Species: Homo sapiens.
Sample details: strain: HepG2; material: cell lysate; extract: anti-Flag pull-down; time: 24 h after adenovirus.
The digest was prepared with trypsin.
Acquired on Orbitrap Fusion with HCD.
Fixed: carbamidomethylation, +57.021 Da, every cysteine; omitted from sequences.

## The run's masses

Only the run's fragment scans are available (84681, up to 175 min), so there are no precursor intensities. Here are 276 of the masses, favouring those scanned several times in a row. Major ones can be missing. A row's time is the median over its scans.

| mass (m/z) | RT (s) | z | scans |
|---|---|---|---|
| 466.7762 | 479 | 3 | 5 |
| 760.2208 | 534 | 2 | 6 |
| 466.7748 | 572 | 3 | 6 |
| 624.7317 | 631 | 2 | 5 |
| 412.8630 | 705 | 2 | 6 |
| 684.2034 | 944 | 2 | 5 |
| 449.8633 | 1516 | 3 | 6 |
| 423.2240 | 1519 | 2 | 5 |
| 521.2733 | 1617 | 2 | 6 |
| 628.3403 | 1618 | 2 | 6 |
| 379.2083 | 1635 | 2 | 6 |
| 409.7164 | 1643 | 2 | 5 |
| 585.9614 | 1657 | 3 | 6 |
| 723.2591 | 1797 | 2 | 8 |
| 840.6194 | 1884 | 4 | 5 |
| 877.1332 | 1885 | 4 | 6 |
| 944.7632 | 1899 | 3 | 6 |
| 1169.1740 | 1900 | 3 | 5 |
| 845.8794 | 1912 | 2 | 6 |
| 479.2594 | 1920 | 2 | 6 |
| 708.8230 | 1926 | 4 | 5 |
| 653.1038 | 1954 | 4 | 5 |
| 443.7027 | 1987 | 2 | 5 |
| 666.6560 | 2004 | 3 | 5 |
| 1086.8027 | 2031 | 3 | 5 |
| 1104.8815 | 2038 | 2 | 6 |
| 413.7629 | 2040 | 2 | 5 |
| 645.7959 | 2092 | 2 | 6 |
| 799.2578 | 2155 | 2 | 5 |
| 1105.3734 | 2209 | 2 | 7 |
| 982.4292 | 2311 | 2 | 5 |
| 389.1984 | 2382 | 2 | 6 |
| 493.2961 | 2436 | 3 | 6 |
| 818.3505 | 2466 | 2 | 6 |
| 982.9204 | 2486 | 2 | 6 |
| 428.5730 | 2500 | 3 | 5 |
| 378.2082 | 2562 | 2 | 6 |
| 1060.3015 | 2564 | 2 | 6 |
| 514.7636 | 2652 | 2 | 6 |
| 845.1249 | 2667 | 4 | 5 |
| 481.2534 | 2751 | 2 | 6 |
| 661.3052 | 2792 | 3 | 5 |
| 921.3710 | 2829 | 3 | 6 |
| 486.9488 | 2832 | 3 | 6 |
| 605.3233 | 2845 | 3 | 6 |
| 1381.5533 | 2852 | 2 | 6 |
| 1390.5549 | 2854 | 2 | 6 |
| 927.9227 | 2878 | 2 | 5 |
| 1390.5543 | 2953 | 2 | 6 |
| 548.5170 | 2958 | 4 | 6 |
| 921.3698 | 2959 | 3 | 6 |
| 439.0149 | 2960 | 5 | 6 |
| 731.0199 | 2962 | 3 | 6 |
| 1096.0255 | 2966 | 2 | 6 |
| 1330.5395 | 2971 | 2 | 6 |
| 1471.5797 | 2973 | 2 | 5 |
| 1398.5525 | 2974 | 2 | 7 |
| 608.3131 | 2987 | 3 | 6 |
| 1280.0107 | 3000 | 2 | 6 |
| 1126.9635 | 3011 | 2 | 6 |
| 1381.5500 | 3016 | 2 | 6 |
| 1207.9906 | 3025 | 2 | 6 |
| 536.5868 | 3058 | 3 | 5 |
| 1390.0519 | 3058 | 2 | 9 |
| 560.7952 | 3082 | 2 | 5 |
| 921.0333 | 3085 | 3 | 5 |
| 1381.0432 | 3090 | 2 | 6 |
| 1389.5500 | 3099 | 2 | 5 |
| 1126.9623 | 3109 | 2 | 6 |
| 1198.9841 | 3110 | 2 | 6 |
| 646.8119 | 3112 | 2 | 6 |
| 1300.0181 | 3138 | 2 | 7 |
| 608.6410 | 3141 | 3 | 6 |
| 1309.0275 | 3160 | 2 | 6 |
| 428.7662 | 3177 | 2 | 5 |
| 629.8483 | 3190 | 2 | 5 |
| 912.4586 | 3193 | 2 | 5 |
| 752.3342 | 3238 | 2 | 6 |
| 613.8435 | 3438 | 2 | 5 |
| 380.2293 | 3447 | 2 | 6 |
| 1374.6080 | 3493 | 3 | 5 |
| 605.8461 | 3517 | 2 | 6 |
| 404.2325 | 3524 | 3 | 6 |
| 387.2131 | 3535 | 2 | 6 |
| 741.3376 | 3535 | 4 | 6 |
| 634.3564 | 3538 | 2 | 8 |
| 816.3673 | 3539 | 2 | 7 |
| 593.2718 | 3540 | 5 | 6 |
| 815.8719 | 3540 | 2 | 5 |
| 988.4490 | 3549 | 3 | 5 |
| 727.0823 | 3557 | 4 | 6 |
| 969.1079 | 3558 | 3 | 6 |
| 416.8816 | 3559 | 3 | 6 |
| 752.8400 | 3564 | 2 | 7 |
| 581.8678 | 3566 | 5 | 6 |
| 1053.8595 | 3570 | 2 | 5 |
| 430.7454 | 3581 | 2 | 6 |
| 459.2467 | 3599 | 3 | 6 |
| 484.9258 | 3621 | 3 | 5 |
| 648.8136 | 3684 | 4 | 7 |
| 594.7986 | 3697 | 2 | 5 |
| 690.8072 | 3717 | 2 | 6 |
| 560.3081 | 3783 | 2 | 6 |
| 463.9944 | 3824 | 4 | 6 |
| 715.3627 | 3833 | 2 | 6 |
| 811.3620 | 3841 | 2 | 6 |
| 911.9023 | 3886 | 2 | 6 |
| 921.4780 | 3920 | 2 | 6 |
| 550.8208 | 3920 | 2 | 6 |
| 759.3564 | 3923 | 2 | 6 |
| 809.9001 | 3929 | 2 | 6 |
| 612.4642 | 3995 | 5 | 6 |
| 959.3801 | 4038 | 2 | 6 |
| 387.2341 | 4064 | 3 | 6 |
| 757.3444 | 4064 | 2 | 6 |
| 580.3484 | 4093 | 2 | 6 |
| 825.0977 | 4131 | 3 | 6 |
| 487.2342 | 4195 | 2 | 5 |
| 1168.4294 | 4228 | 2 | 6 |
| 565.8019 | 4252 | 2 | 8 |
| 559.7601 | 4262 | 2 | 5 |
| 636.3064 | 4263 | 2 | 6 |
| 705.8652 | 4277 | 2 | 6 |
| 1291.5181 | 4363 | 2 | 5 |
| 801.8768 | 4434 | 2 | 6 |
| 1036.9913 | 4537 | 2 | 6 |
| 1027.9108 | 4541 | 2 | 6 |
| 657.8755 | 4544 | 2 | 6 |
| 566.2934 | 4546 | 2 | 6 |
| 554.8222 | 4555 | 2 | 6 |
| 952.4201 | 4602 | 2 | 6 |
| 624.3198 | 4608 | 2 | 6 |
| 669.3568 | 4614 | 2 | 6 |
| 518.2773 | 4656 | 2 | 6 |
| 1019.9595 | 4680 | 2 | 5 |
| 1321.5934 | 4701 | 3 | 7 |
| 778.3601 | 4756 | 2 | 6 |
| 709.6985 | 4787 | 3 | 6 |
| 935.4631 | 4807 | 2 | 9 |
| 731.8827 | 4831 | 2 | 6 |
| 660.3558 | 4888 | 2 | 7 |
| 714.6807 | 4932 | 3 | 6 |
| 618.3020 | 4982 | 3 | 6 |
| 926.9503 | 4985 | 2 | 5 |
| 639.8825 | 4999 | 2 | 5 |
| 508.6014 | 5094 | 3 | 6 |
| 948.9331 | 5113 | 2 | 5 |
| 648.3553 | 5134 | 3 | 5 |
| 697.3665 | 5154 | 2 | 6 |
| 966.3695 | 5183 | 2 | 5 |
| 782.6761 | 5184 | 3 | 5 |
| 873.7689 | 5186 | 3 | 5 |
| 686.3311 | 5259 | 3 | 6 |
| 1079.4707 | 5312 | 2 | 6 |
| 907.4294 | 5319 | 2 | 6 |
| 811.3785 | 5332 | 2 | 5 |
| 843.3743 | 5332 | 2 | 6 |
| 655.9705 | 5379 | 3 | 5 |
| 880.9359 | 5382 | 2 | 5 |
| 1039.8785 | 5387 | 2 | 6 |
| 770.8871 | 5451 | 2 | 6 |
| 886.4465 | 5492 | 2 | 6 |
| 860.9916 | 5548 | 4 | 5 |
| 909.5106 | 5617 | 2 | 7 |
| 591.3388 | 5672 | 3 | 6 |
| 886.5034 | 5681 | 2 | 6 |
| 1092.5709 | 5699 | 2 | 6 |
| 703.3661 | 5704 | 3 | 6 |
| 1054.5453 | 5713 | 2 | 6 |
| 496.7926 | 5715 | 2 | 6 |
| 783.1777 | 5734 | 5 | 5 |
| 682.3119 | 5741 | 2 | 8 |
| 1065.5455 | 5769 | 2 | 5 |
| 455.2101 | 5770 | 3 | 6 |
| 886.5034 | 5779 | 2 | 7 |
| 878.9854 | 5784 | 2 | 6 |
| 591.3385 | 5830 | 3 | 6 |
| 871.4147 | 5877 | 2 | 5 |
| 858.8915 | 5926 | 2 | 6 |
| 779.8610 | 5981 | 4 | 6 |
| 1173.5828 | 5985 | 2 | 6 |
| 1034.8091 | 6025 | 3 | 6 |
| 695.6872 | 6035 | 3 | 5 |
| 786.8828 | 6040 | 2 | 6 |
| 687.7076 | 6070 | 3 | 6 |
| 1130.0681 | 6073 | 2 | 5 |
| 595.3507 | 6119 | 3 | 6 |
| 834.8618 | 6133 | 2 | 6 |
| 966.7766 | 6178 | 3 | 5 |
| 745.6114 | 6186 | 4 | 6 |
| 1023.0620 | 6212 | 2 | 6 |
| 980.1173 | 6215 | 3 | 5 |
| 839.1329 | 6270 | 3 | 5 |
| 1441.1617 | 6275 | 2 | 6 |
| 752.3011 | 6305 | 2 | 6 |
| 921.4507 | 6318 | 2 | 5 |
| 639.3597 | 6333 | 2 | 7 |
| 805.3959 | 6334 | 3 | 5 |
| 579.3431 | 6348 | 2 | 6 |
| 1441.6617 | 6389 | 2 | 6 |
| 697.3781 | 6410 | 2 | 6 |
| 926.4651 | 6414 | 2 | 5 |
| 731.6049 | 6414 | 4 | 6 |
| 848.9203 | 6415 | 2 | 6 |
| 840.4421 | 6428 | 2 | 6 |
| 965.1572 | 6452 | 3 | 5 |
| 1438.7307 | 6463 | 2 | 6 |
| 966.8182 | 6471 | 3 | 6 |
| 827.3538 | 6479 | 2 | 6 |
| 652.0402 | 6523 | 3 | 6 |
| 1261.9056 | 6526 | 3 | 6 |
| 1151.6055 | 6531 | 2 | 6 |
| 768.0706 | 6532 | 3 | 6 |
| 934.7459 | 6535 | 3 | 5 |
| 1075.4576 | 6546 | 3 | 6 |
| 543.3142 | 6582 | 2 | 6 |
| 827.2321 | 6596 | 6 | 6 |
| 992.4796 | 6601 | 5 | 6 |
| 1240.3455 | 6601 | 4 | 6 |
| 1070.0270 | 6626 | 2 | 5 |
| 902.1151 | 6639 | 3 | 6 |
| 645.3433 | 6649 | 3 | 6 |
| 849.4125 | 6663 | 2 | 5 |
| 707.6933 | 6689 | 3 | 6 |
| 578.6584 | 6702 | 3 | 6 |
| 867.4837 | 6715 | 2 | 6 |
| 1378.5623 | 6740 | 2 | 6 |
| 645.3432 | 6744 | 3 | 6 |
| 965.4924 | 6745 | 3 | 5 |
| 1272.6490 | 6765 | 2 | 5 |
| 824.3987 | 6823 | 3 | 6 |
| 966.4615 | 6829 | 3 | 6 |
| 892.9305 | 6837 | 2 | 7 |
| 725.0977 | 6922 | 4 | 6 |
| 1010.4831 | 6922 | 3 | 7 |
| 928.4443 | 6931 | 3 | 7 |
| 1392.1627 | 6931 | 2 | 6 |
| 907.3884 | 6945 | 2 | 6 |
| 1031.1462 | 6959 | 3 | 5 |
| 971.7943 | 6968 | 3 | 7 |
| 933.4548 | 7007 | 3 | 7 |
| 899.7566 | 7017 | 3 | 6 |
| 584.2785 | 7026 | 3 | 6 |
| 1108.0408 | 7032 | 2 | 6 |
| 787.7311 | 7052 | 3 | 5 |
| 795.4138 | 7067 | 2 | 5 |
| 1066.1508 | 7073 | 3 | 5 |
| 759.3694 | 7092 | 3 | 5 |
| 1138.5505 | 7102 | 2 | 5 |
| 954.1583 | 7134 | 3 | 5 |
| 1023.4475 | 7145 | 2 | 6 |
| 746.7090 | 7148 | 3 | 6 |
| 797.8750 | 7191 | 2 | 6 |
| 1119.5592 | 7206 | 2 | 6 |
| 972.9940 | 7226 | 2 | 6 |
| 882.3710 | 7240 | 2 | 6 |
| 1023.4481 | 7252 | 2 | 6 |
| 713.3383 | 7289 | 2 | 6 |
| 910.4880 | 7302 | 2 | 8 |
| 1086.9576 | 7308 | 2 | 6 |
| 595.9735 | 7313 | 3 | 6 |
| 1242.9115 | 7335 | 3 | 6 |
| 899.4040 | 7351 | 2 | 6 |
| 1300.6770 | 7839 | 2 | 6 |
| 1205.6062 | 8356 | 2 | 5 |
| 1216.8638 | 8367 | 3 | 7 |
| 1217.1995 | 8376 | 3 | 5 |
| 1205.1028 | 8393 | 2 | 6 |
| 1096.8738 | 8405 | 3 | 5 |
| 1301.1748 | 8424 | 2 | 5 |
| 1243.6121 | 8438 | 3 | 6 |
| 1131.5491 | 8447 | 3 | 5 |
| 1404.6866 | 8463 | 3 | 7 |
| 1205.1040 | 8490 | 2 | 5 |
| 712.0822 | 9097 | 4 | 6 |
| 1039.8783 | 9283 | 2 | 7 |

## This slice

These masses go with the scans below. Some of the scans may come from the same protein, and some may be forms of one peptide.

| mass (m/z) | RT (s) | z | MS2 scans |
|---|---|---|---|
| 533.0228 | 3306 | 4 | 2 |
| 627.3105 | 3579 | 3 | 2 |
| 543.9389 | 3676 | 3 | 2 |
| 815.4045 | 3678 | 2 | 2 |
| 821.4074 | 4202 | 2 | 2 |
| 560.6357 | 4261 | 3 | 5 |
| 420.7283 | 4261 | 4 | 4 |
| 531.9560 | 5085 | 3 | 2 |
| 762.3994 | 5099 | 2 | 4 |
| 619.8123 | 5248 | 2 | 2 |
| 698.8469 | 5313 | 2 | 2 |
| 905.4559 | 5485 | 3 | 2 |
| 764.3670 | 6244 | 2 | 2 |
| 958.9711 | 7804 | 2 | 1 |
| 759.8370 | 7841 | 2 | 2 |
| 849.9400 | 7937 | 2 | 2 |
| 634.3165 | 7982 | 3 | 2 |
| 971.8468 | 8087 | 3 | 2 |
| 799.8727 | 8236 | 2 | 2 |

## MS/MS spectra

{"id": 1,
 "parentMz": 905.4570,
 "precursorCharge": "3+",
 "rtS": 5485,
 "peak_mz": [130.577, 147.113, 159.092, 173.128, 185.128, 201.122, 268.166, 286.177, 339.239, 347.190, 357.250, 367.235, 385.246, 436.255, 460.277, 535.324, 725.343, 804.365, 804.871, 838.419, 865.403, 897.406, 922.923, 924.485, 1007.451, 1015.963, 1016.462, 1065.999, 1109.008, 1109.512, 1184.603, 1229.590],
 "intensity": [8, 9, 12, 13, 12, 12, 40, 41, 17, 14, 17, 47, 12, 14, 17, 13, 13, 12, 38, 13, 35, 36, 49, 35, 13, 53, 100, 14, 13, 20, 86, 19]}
Assigned peaks: y1 +K at 147.11; y3 +AE at 347.19; y4 +L at 460.28; y8 at 924.49; y10 +PY at 1184.60; y15++ at 865.40; y16++ +N[Deamidated] at 922.92; y17++ +W at 1015.96; y19++ +SV at 1109.01; b2 +LA at 185.13; b3 +T at 286.18; b4 +V at 385.25; y17-NH3++ at 1007.45; b3-H2O at 268.17; b4-H2O at 367.24; a4 at 357.25; TV-CO internal at 173.13; TV internal at 201.12; W immonium at 159.09; y17++ 13C at 1016.46; y19++ 13C at 1109.51
Best hit: LATVISVWN[Deamidated]SDTQNPYHQQALAEK
Confidence in the match: 80%
Runners-up: LATVISVWNSDTQN[Deamidated]PYHQQALAEK (15%)
The doubt is over which residue is modified.

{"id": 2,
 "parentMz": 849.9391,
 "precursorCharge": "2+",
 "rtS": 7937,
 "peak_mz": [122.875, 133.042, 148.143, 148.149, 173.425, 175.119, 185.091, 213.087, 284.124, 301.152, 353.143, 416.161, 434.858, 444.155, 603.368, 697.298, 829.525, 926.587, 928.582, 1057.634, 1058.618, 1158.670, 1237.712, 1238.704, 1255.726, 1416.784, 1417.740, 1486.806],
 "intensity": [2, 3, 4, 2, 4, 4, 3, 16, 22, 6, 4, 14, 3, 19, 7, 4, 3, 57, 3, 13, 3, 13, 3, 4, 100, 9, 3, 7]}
Assigned peaks: y1 +R at 175.12; y5 at 603.37; y7 +LL at 829.53; y8 +P at 926.59; y9 +M at 1057.63; y10 +T at 1158.67; y11 +P at 1255.73; y13 +AC at 1486.81; b2 +PD at 213.09; b3 +A at 284.12; b4 +C at 444.16; y11-H2O at 1237.71; y11-NH3 at 1238.70; a2 at 185.09; a4 at 416.16; C(cam) immonium at 133.04
Best hit: PDACPTMPLLAMLLR
Confidence in the match: 99%

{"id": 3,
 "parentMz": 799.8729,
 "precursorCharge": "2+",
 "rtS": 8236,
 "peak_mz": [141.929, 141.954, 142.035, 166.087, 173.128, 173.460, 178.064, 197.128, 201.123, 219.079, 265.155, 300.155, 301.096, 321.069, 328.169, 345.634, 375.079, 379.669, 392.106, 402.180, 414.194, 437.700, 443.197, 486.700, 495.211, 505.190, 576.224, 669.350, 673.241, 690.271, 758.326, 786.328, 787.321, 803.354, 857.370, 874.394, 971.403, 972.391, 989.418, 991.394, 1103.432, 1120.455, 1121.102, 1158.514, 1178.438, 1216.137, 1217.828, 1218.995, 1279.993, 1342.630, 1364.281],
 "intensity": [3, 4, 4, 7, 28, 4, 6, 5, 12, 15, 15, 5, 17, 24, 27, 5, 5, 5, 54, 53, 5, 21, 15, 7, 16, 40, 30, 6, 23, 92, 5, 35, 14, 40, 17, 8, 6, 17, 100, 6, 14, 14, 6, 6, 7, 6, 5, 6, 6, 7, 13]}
Assigned peaks: y1 +F at 166.09; y2 +V at 265.16; b2 +CC at 321.07; b3 +A at 392.11; b4 +L at 505.19; b5 +A at 576.22; b6 +N at 690.27; b7 +L at 803.35; b8 +A at 874.39; b9 +D at 989.42; b10 +M at 1120.46; b6-NH3 at 673.24; b7-NH3 at 786.33; b8-NH3 at 857.37; b9-H2O at 971.40; b9-NH3 at 972.39; b10-NH3 at 1103.43; TV-CO internal at 173.13; TV internal at 201.12; LAD internal at 300.16
Best hit: CCALANLADMLTVF
Confidence in the match: 99%

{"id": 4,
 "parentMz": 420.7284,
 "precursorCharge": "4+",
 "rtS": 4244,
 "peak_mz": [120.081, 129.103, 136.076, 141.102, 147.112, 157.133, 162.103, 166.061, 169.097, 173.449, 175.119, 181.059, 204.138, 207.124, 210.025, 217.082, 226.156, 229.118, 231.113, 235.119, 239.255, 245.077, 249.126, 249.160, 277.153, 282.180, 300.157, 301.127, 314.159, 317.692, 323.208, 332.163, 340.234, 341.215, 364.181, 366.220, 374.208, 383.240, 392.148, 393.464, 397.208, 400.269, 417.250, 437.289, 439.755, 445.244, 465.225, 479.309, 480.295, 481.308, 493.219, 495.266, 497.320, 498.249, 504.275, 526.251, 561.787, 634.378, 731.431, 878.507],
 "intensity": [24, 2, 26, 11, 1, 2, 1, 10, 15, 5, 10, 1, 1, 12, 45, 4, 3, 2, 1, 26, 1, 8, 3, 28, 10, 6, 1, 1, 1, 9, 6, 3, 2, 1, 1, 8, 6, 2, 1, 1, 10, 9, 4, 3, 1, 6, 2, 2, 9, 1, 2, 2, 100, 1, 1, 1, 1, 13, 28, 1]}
Assigned peaks: y1 +R at 175.12; y3 +PK at 400.27; y4 +P at 497.32; y4++ at 249.16; y5 +H at 634.38; y5++ at 317.69; y6 +P at 731.43; y6++ at 366.22; y7 +F at 878.51; y7++ at 439.76; y8++ +E at 504.28; y9++ +D at 561.79; b2 +YL at 277.15; b3 +P at 374.21; b4 +A at 445.24; y3-NH3 at 383.24; y4-H2O at 479.31; y4-NH3 at 480.30; y8-H2O++ at 495.27; a4 at 417.25; PA-CO internal at 141.10; PA internal at 169.10; PH-CO internal at 207.12; DE-CO internal at 217.08; PK internal at 226.16; LD internal at 229.12; PH internal at 235.12; DE internal at 245.08; LPA internal at 282.18; ALD internal at 300.16; PPK internal at 323.21; DEF internal at 392.15; PALD internal at 397.21; PALDE internal at 526.25; F immonium at 120.08; Y immonium at 136.08
Best hit: YLPALDEFPHPPKR
Confidence in the match: 99%

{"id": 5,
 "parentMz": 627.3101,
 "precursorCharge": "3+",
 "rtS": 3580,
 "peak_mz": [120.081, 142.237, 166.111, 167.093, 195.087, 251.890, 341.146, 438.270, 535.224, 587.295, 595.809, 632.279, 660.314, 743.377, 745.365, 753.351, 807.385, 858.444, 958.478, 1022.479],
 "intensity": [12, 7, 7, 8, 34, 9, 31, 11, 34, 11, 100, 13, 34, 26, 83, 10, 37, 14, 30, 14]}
Assigned peaks: y6 at 660.31; y7 +F at 807.39; y9 +SQ at 1022.48; b2 +GH at 195.09; b5 +PQD at 535.22; b6 +P at 632.28; b7 +L at 745.37; b8 +L at 858.44; y9-CH4SO at 958.48; a2 at 167.09; PQD internal at 341.15; F immonium at 120.08
Best hit: GHPQDPLLSQFSAM[Oxidation]AHK
Confidence in the match: 90%

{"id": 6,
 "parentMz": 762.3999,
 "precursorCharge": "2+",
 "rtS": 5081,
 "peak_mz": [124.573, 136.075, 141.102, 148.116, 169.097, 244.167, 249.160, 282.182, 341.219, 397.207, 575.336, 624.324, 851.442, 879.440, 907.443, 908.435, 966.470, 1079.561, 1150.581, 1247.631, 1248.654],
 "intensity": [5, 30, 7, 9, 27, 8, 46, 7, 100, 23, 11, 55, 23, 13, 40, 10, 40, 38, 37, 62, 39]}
Against scan 4, this peptide measures about 156.10 Da lighter. Shifted by that mass: that scan's y3 to 244.17 (y2 here), y4 to 341.22 (y3 here), y6 to 575.34 (y5 here).
Assigned peaks: y2 +PK at 244.17; y3 +P at 341.22; y5 +PH at 575.34; y7 +EF at 851.44; y8 +D at 966.47; y9 +L at 1079.56; y10 +A at 1150.58; y11 +P at 1247.63; y11++ at 624.32; a2 at 249.16; PA-CO internal at 141.10; PA internal at 169.10; LPA internal at 282.18; PALD internal at 397.21; Y immonium at 136.08
Best hit: YLPALDEFPHPPK
Confidence in the match: 99%

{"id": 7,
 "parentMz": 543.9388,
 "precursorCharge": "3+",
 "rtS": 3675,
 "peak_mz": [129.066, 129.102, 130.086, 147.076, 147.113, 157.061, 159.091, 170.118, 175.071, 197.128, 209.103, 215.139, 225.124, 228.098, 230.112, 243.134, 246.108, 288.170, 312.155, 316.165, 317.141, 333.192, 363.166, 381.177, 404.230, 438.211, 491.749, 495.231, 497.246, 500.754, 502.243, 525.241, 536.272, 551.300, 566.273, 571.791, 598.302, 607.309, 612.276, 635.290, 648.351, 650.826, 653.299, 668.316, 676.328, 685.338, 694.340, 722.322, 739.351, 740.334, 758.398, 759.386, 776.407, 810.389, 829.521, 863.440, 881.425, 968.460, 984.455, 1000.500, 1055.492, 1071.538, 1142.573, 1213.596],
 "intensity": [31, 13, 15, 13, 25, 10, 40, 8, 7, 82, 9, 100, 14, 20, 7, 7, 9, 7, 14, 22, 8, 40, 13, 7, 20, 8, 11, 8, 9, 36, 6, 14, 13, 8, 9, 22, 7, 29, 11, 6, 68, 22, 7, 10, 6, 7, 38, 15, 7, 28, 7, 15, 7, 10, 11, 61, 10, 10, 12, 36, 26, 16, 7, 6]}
Assigned peaks: y1 +K at 147.11; y2 +W at 333.19; y3 +A at 404.23; y4 +F at 551.30; y5 +P at 648.35; y6 +Q at 776.41; y7 +S at 863.44; y8 +H at 1000.50; y8++ at 500.75; y9 +A at 1071.54; y9++ at 536.27; y10 +A at 1142.57; y10++ at 571.79; y11++ +A at 607.31; y12++ +S at 650.83; y13++ +S at 694.34; b2 +EI at 243.13; y1-H2O at 129.10; y1-NH3 at 130.09; y2-NH3 at 316.17; y6-NH3 at 759.39; y8-H2O++ at 491.75; y11-H2O++ at 598.30; y13-H2O++ at 685.34; b2-H2O at 225.12; b3-H2O at 312.16; a2 at 215.14; SS-CO internal at 147.08; SS-H2O internal at 157.06; SS internal at 175.07; AH internal at 209.10; SSA-H2O internal at 228.10; SAA internal at 230.11; SSA internal at 246.11; PFAW internal at 502.24; W immonium at 159.09
Best hit: EISSAAAHSQPFAWK
Confidence in the match: 99%

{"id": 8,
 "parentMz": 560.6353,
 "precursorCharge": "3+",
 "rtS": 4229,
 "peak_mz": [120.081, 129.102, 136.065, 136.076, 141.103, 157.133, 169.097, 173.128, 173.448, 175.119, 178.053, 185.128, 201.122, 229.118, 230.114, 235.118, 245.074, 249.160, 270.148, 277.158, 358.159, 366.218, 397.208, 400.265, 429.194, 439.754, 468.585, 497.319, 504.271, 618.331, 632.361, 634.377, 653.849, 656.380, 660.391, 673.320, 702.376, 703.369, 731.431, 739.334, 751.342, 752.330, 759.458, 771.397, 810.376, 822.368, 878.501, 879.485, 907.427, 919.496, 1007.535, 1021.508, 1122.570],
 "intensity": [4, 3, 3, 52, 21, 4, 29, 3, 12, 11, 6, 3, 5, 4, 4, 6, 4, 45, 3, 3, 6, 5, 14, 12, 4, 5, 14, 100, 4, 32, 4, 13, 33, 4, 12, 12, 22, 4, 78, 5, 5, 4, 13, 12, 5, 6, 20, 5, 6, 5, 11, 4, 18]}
The same neutral mass as scan 4, in a different charge state and at about the same time. Shared peaks include that scan's y4, y4++, y5, y6, y6++, y7, y7++ and y8++.
Assigned peaks: y1 +R at 175.12; y3 +PK at 400.27; y4 +P at 497.32; y4++ at 249.16; y5 +H at 634.38; y6 +P at 731.43; y6++ at 366.22; y7 +F at 878.50; y7++ at 439.75; y8 +E at 1007.54; y8++ at 504.27; y9 +D at 1122.57; y10++ +L at 618.33; y11++ +A at 653.85; y12++ +P at 702.38; y12+++ at 468.59; b2 +YL at 277.16; PA-CO internal at 141.10; AL-CO internal at 157.13; PA internal at 169.10; AL internal at 185.13; LD-CO internal at 201.12; LD internal at 229.12; PH internal at 235.12; LDE internal at 358.16; PALD internal at 397.21; PALDEF internal at 673.32; F immonium at 120.08; Y immonium at 136.08
Best hit: YLPALDEFPHPPKR
Confidence in the match: 99%

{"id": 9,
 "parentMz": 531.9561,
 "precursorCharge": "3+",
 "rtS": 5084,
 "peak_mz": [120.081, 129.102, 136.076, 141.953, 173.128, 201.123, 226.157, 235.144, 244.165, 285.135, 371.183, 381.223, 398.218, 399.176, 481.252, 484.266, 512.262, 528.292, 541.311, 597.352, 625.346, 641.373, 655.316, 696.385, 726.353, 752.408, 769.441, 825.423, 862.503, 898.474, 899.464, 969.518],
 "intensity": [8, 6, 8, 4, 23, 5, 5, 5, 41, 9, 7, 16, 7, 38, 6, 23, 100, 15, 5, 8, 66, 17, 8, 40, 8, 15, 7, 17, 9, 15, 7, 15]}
Assigned peaks: y2 +PK at 244.17; y3 +H at 381.22; y4 +F at 528.29; y5 +L at 641.37; y6 +Q at 769.44; y7 +E at 898.47; y8 +A at 969.52; b4 at 399.18; b5 +L at 512.26; b6 +L at 625.35; b7 +A at 696.39; b8 +E at 825.42; y1-H2O at 129.10; y2-H2O at 226.16; y6-NH3 at 752.41; a4 at 371.18; a5 at 484.27; a6 at 597.35; FH internal at 285.14; LFH internal at 398.22; F immonium at 120.08
Best hit: HGGFLLAEQLFHPK
Confidence in the match: 99%

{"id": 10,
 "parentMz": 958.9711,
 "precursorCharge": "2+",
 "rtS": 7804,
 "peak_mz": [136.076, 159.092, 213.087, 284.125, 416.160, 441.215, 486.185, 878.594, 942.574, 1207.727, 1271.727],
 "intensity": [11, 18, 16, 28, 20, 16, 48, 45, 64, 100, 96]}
Assigned peaks: y8 at 942.57; y11 +PTM at 1271.73; b5 at 486.19; y11-CH4SO at 1207.73; DP internal at 213.09; PDA internal at 284.13
Best hit: SDPDACPTMPLLAM[Oxidation]LLR
Confidence in the match: 60%

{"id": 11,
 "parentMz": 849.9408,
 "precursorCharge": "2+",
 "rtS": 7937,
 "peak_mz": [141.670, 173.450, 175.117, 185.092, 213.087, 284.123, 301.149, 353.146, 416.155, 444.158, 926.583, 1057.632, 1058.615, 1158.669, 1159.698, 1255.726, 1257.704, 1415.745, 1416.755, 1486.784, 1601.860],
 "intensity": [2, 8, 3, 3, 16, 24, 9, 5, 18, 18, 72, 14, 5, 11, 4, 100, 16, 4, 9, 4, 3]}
The same precursor as scan 2 and at about the same time. Shared peaks include that scan's b3, b4, y1, y8, y9, y10, y11 and y13.
Assigned peaks: y1 +R at 175.12; y8 at 926.58; y9 +M at 1057.63; y10 +T at 1158.67; y11 +P at 1255.73; y12 +C at 1415.75; y13 +A at 1486.78; b2 +PD at 213.09; b3 +A at 284.12; b4 +C at 444.16; a2 at 185.09; a4 at 416.16
Best hit: PDACPTMPLLAMLLR
Confidence in the match: 99%

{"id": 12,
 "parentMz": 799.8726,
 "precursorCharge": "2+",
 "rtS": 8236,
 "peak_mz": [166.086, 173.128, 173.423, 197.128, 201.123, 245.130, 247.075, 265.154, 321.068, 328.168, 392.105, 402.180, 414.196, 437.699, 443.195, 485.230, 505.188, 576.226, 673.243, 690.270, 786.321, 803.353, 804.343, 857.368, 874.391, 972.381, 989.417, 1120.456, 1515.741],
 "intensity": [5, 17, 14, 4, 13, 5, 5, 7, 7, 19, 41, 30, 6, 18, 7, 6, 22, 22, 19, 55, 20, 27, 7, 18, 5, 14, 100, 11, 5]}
Same precursor as scan 3 and at about the same time. Shared peaks include that scan's b5, b6, b7, b8, b9, b10, y1 and y2.
Assigned peaks: y1 +F at 166.09; y2 +V at 265.15; b2 +CC at 321.07; b3 +A at 392.11; b4 +L at 505.19; b5 +A at 576.23; b6 +N at 690.27; b7 +L at 803.35; b8 +A at 874.39; b9 +D at 989.42; b10 +M at 1120.46; b6-NH3 at 673.24; b7-NH3 at 786.32; b8-NH3 at 857.37; b9-NH3 at 972.38; TV-CO internal at 173.13; TV internal at 201.12; ML internal at 245.13; DM internal at 247.08; NLAD internal at 414.20
Best hit: CCALANLADMLTVF
Confidence in the match: 99%

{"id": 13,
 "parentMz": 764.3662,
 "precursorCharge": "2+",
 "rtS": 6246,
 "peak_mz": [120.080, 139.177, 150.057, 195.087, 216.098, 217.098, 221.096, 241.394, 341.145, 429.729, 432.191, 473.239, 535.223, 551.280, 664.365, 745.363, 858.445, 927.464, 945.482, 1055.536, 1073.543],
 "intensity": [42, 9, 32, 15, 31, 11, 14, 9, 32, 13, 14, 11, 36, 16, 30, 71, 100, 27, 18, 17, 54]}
Compared with scan 5, the neutral mass is about 352.19 Da lighter. The peaks in common include that scan's b2, b5, b7 and b8.
Assigned peaks: y1 +M at 150.06; y2 +A at 221.10; b2 +GH at 195.09; b5 +PQD at 535.22; b7 +PL at 745.36; b8 +L at 858.45; b8++ at 429.73; b9 +S at 945.48; b9++ at 473.24; b10 +Q at 1073.54; b9-H2O at 927.46; b10-H2O at 1055.54; SQ internal at 216.10; PQD internal at 341.15; PQDPL internal at 551.28; PQDPLL internal at 664.37; F immonium at 120.08
Best hit: GHPQDPLLSQFSAM
Confidence in the match: 99%

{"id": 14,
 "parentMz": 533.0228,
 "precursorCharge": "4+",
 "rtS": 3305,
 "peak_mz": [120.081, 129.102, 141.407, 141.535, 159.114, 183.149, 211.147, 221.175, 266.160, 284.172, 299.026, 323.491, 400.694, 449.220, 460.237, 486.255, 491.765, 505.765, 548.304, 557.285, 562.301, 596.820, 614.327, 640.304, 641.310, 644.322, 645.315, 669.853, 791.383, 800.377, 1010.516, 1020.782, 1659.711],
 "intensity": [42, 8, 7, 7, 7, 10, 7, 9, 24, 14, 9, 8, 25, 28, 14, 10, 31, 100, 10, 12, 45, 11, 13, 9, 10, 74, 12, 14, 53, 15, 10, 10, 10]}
Assigned peaks: y2 +HK at 284.17; y4 +MA at 486.26; y6 +SA at 644.32; y7 +F at 791.38; b2 +HK at 266.16; b4 +GH at 460.24; b5 +P at 557.29; b7 +QD at 800.38; b7++ at 400.69; b8++ +P at 449.22; b9 +L at 1010.52; b9++ at 505.77; b10++ +L at 562.30; b12++ +SQ at 669.85; y1-H2O at 129.10; b11-H2O++ at 596.82; F immonium at 120.08
Best hit: HKGHPQDPLLSQFSAMAHK
Confidence in the match: 99%

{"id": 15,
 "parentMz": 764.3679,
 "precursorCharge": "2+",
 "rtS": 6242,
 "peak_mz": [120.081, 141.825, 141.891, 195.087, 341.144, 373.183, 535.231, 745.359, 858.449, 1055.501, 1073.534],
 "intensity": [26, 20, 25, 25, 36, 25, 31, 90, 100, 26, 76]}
Same precursor as scan 13 and at about the same time. Shared peaks include that scan's b2, b5, b7, b8 and b10.
Assigned peaks: b2 +GH at 195.09; b5 +PQD at 535.23; b7 +PL at 745.36; b7++ at 373.18; b8 +L at 858.45; b10 +SQ at 1073.53; PQD internal at 341.14; F immonium at 120.08
Best hit: GHPQDPLLSQFSAM
Confidence in the match: 85%

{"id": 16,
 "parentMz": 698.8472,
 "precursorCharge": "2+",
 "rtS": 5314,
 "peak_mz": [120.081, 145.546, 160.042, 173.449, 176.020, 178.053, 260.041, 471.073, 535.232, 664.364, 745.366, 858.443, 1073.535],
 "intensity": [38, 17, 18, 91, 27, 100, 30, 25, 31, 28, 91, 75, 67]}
Against scan 13, the neutral mass is about 131.04 Da lighter. Recurring here: that scan's b5, b7, b8 and b10.
Assigned peaks: b5 at 535.23; b7 +PL at 745.37; b8 +L at 858.44; b10 +SQ at 1073.54; PQDPLL internal at 664.36; F immonium at 120.08
Best hit: GHPQDPLLSQFSA
Confidence in the match: 85%

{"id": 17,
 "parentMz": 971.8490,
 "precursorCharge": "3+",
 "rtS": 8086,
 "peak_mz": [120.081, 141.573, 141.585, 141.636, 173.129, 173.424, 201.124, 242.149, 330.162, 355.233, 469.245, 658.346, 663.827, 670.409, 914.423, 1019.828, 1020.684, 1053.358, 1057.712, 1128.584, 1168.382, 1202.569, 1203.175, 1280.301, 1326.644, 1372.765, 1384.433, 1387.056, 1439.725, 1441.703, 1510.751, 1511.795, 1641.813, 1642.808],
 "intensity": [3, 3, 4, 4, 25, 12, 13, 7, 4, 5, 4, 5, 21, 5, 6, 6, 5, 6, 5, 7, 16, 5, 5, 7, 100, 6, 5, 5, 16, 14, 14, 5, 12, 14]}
Assigned peaks: y7 at 914.42; y11 at 1326.64; y11++ at 663.83; y12 +L at 1439.73; y13 +A at 1510.75; y14 +M at 1641.81; y19++ at 1128.58; b2 +SL at 201.12; b3 +E at 330.16; b7 at 658.35; a2 at 173.13; IQ internal at 242.15; IQL internal at 355.23; F immonium at 120.08; y14 13C at 1642.81
Best hit: SLEASGLFIQLLMALPTTICHAELER
Confidence in the match: 90%

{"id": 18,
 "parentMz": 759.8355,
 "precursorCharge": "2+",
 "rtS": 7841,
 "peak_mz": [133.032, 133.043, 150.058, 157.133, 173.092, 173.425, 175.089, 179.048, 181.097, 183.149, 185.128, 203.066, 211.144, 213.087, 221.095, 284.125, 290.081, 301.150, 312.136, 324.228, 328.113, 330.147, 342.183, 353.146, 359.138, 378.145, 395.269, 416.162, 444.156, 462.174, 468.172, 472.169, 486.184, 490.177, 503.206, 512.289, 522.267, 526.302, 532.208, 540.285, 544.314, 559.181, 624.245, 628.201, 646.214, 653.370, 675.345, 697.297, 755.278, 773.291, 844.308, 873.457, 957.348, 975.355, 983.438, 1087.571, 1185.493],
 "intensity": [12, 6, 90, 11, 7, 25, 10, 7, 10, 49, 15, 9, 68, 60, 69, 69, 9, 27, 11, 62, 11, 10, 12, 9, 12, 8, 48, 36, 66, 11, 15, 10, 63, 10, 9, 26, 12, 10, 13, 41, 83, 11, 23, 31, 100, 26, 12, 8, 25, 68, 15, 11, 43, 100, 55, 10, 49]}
Assigned peaks: y1 +M at 150.06; y2 +A at 221.10; y5 +PLL at 544.31; y8 +PTM at 873.46; b2 +SD at 203.07; b5 +PDA at 486.18; b6 +C at 646.21; b8 +PT at 844.31; b9 +M at 975.36; b11 +PL at 1185.49; b5-H2O at 468.17; b6-H2O at 628.20; b9-H2O at 957.35; PDA internal at 284.13; PTM-H2O internal at 312.14; PLL internal at 324.23; DPD internal at 328.11; PTM internal at 330.15; MPL internal at 342.18; CPT internal at 359.14; PDAC internal at 444.16; CPTM internal at 490.18; PTMPL internal at 540.29; PTMPLL internal at 653.37; C(cam) immonium at 133.04
Best hit: SDPDACPTMPLLAM
Confidence in the match: 99%

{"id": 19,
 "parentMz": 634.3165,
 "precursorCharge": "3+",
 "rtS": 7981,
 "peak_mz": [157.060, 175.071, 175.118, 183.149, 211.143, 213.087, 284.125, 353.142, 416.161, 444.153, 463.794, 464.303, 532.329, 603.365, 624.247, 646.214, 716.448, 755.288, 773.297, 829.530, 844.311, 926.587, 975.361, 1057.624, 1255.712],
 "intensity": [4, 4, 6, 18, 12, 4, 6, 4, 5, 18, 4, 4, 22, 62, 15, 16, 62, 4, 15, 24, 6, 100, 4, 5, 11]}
Against scan 11, the neutral mass is about 202.06 Da heavier. The peaks in common include that scan's y1, y8, y9 and y11. Moved by the same mass: that scan's b4 to 646.21 (b6 here).
Assigned peaks: y1 +R at 175.12; y4 +MLL at 532.33; y5 +A at 603.37; y6 +L at 716.45; y7 +L at 829.53; y8 +P at 926.59; y8++ at 463.79; y9 +M at 1057.62; y11 +PT at 1255.71; b6 at 646.21; b8 +PT at 844.31; b9 +M at 975.36; a2 at 175.07; PL-CO internal at 183.15; PL internal at 211.14; DP internal at 213.09; PDA internal at 284.13; PDAC internal at 444.15
Best hit: SDPDACPTMPLLAMLLR
Confidence in the match: 99%

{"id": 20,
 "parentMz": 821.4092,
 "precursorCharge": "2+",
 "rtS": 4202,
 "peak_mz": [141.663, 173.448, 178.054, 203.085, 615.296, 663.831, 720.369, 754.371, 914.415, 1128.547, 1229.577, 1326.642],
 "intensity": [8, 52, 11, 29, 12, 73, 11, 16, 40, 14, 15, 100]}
Against scan 17, the neutral mass is about 1271.72 Da lighter. Shared peaks include that scan's y7, y11 and y11++.
Assigned peaks: y6 at 754.37; y7 +C at 914.42; y9 +TI at 1128.55; y10 +T at 1229.58; y10++ at 615.30; y11 +P at 1326.64; y11++ at 663.83; y12++ +L at 720.37; b2 +MA at 203.09
Best hit: MALPTTICHAELER
Confidence in the match: 90%

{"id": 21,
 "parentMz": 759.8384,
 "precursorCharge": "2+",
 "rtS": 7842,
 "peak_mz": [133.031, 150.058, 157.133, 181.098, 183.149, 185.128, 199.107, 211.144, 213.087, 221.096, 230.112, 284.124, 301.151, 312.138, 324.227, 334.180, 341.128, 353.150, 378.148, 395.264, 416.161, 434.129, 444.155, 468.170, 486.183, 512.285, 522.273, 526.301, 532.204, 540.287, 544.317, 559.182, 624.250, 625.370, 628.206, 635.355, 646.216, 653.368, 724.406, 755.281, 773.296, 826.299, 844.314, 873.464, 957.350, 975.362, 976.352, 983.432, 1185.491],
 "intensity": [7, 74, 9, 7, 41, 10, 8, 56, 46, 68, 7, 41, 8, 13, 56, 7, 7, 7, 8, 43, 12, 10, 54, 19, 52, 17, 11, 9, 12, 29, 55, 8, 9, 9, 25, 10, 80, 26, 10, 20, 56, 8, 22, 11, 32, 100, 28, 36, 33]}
The same precursor as scan 18 and at about the same time. Recurring here: that scan's b6, b8, b9, b11, y1, y2, y5 and y8.
Assigned peaks: y1 +M at 150.06; y2 +A at 221.10; y3 +L at 334.18; y5 +PL at 544.32; y8 +PTM at 873.46; b5 at 486.18; b6 +C at 646.22; b8 +PT at 844.31; b9 +M at 975.36; b11 +PL at 1185.49; b5-H2O at 468.17; b6-H2O at 628.21; b8-H2O at 826.30; b9-H2O at 957.35; LA-CO internal at 157.13; PT-H2O internal at 181.10; PL-CO internal at 183.15; LA internal at 185.13; PT internal at 199.11; PL internal at 211.14; DP internal at 213.09; PDA internal at 284.12; PLL internal at 324.23; PLLA internal at 395.26; PDAC internal at 444.16; PTMPL internal at 540.29; PTMPLL internal at 653.37
Best hit: SDPDACPTMPLLAM
Confidence in the match: 99%

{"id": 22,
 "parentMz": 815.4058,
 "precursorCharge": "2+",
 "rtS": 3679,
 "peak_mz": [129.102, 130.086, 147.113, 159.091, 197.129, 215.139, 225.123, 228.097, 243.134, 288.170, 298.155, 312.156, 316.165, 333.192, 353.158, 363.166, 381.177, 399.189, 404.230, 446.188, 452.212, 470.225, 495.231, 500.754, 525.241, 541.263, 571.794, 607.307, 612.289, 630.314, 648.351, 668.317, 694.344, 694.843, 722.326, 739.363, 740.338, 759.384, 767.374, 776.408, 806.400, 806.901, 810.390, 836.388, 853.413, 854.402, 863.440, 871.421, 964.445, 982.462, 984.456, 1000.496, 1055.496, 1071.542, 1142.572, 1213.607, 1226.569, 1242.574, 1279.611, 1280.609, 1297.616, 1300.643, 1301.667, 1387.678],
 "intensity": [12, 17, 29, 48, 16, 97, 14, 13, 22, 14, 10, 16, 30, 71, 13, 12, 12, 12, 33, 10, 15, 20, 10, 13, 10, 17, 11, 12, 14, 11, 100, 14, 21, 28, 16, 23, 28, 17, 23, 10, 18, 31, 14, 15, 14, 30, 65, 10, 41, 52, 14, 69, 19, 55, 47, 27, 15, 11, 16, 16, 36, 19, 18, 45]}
Same neutral mass as scan 7, in a different charge state and at about the same time. Recurring here: that scan's y7, y8, y8++, y9, y10, y10++, y11++ and y13++.
Assigned peaks: y1 +K at 147.11; y2 +W at 333.19; y3 +A at 404.23; y5 +PF at 648.35; y6 +Q at 776.41; y7 +S at 863.44; y8 +H at 1000.50; y8++ at 500.75; y9 +A at 1071.54; y10 +A at 1142.57; y10++ at 571.79; y11 +A at 1213.61; y11++ at 607.31; y12 +S at 1300.64; y13 +S at 1387.68; y13++ at 694.34; b2 +EI at 243.13; b7 at 630.31; b8 +H at 767.37; b9 +S at 854.40; b10 +Q at 982.46; b12 +PF at 1226.57; b13 +A at 1297.62; y1-H2O at 129.10; y1-NH3 at 130.09; y2-NH3 at 316.17; y6-NH3 at 759.38; b2-H2O at 225.12; b3-H2O at 312.16; b4-H2O at 399.19; b5-H2O at 470.23; b6-H2O at 541.26; b7-H2O at 612.29; b9-H2O at 836.39; b10-H2O at 964.45; b13-H2O at 1279.61; b13-NH3 at 1280.61; a2 at 215.14; prec-H2O++ at 806.40; prec-NH3++ at 806.90; HSQ internal at 353.16; W immonium at 159.09; y13++ 13C at 694.84
Best hit: EISSAAAHSQPFAWK
Confidence in the match: 99%

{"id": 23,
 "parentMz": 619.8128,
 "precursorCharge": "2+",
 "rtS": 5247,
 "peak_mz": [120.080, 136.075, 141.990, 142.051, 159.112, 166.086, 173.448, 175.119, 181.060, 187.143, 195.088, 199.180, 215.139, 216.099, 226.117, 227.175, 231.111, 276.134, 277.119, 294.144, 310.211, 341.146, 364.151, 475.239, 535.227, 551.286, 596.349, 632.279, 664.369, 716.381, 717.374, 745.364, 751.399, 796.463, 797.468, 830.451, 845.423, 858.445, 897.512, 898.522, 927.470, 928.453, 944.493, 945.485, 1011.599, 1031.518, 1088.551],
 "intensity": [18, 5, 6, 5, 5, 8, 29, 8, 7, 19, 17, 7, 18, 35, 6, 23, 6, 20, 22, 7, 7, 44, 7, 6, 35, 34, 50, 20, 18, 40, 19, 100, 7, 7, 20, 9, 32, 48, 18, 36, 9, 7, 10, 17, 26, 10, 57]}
Relative to scan 16, this peptide measures about 158.07 Da lighter. The peaks in common include that scan's b5, b7 and b8.
Assigned peaks: y1 +F at 166.09; y2 +Q at 294.14; b2 +GH at 195.09; b5 +PQD at 535.23; b6 +P at 632.28; b7 +L at 745.36; b8 +L at 858.45; b9 +S at 945.49; y2-H2O at 276.13; y2-NH3 at 277.12; y3-NH3 at 364.15; b9-H2O at 927.47; b9-NH3 at 928.45; a8 at 830.45; PQD internal at 341.15; PQDPL internal at 551.29; PQDPLL internal at 664.37; F immonium at 120.08
Best hit: GHPQDPLLSQF
Confidence in the match: 99%

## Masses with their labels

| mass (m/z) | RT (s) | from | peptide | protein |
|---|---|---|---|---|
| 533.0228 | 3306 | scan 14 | HKGHPQDPLLSQFSAMAHK | GEMIN4 |
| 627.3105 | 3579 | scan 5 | GHPQDPLLSQFSAM[Oxidation]AHK | GEMIN4 |
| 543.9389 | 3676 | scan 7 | EISSAAAHSQPFAWK | GEMIN4 |
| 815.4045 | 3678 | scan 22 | EISSAAAHSQPFAWK | GEMIN4 |
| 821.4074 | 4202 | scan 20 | MALPTTICHAELER | GEMIN4 |
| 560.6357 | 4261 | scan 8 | YLPALDEFPHPPKR | GEMIN4 |
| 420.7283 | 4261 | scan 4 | YLPALDEFPHPPKR | GEMIN4 |
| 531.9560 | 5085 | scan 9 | HGGFLLAEQLFHPK | GEMIN4 |
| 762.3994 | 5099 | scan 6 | YLPALDEFPHPPK | GEMIN4 |
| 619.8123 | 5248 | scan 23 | GHPQDPLLSQF | GEMIN4 |
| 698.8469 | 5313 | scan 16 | GHPQDPLLSQFSA | GEMIN4 |
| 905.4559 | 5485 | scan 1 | LATVISVWN[Deamidated]SDTQNPYHQQALAEK (site uncertain) | GEMIN4 |
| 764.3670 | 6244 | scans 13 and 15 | GHPQDPLLSQFSAM | GEMIN4 |
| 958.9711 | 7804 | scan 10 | SDPDACPTMPLLAM[Oxidation]LLR (uncertain) | GEMIN4, if the peptide is right |
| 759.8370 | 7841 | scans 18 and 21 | SDPDACPTMPLLAM | GEMIN4 |
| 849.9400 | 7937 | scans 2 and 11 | PDACPTMPLLAMLLR | GEMIN4 |
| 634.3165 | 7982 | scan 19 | SDPDACPTMPLLAMLLR | GEMIN4 |
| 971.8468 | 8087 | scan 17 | SLEASGLFIQLLMALPTTICHAELER | GEMIN4 |
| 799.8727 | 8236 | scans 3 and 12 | CCALANLADMLTVF | GEMIN4 |

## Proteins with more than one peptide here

- Scans 1, 2, 3, 4, 5, 6, 7, 8, 9, 11, 12, 13, 14, 15, 16, 17, 18, 19, 20, 21, 22 and 23: 16 peptides of Gem-associated protein 4 (GEMIN4, P57678). These scans cover residues 16-29, 52-66, 118-143, 170-202, 205-221, 237-250 and 269-292 of its 1058 residues. Scan 10 may belong here too.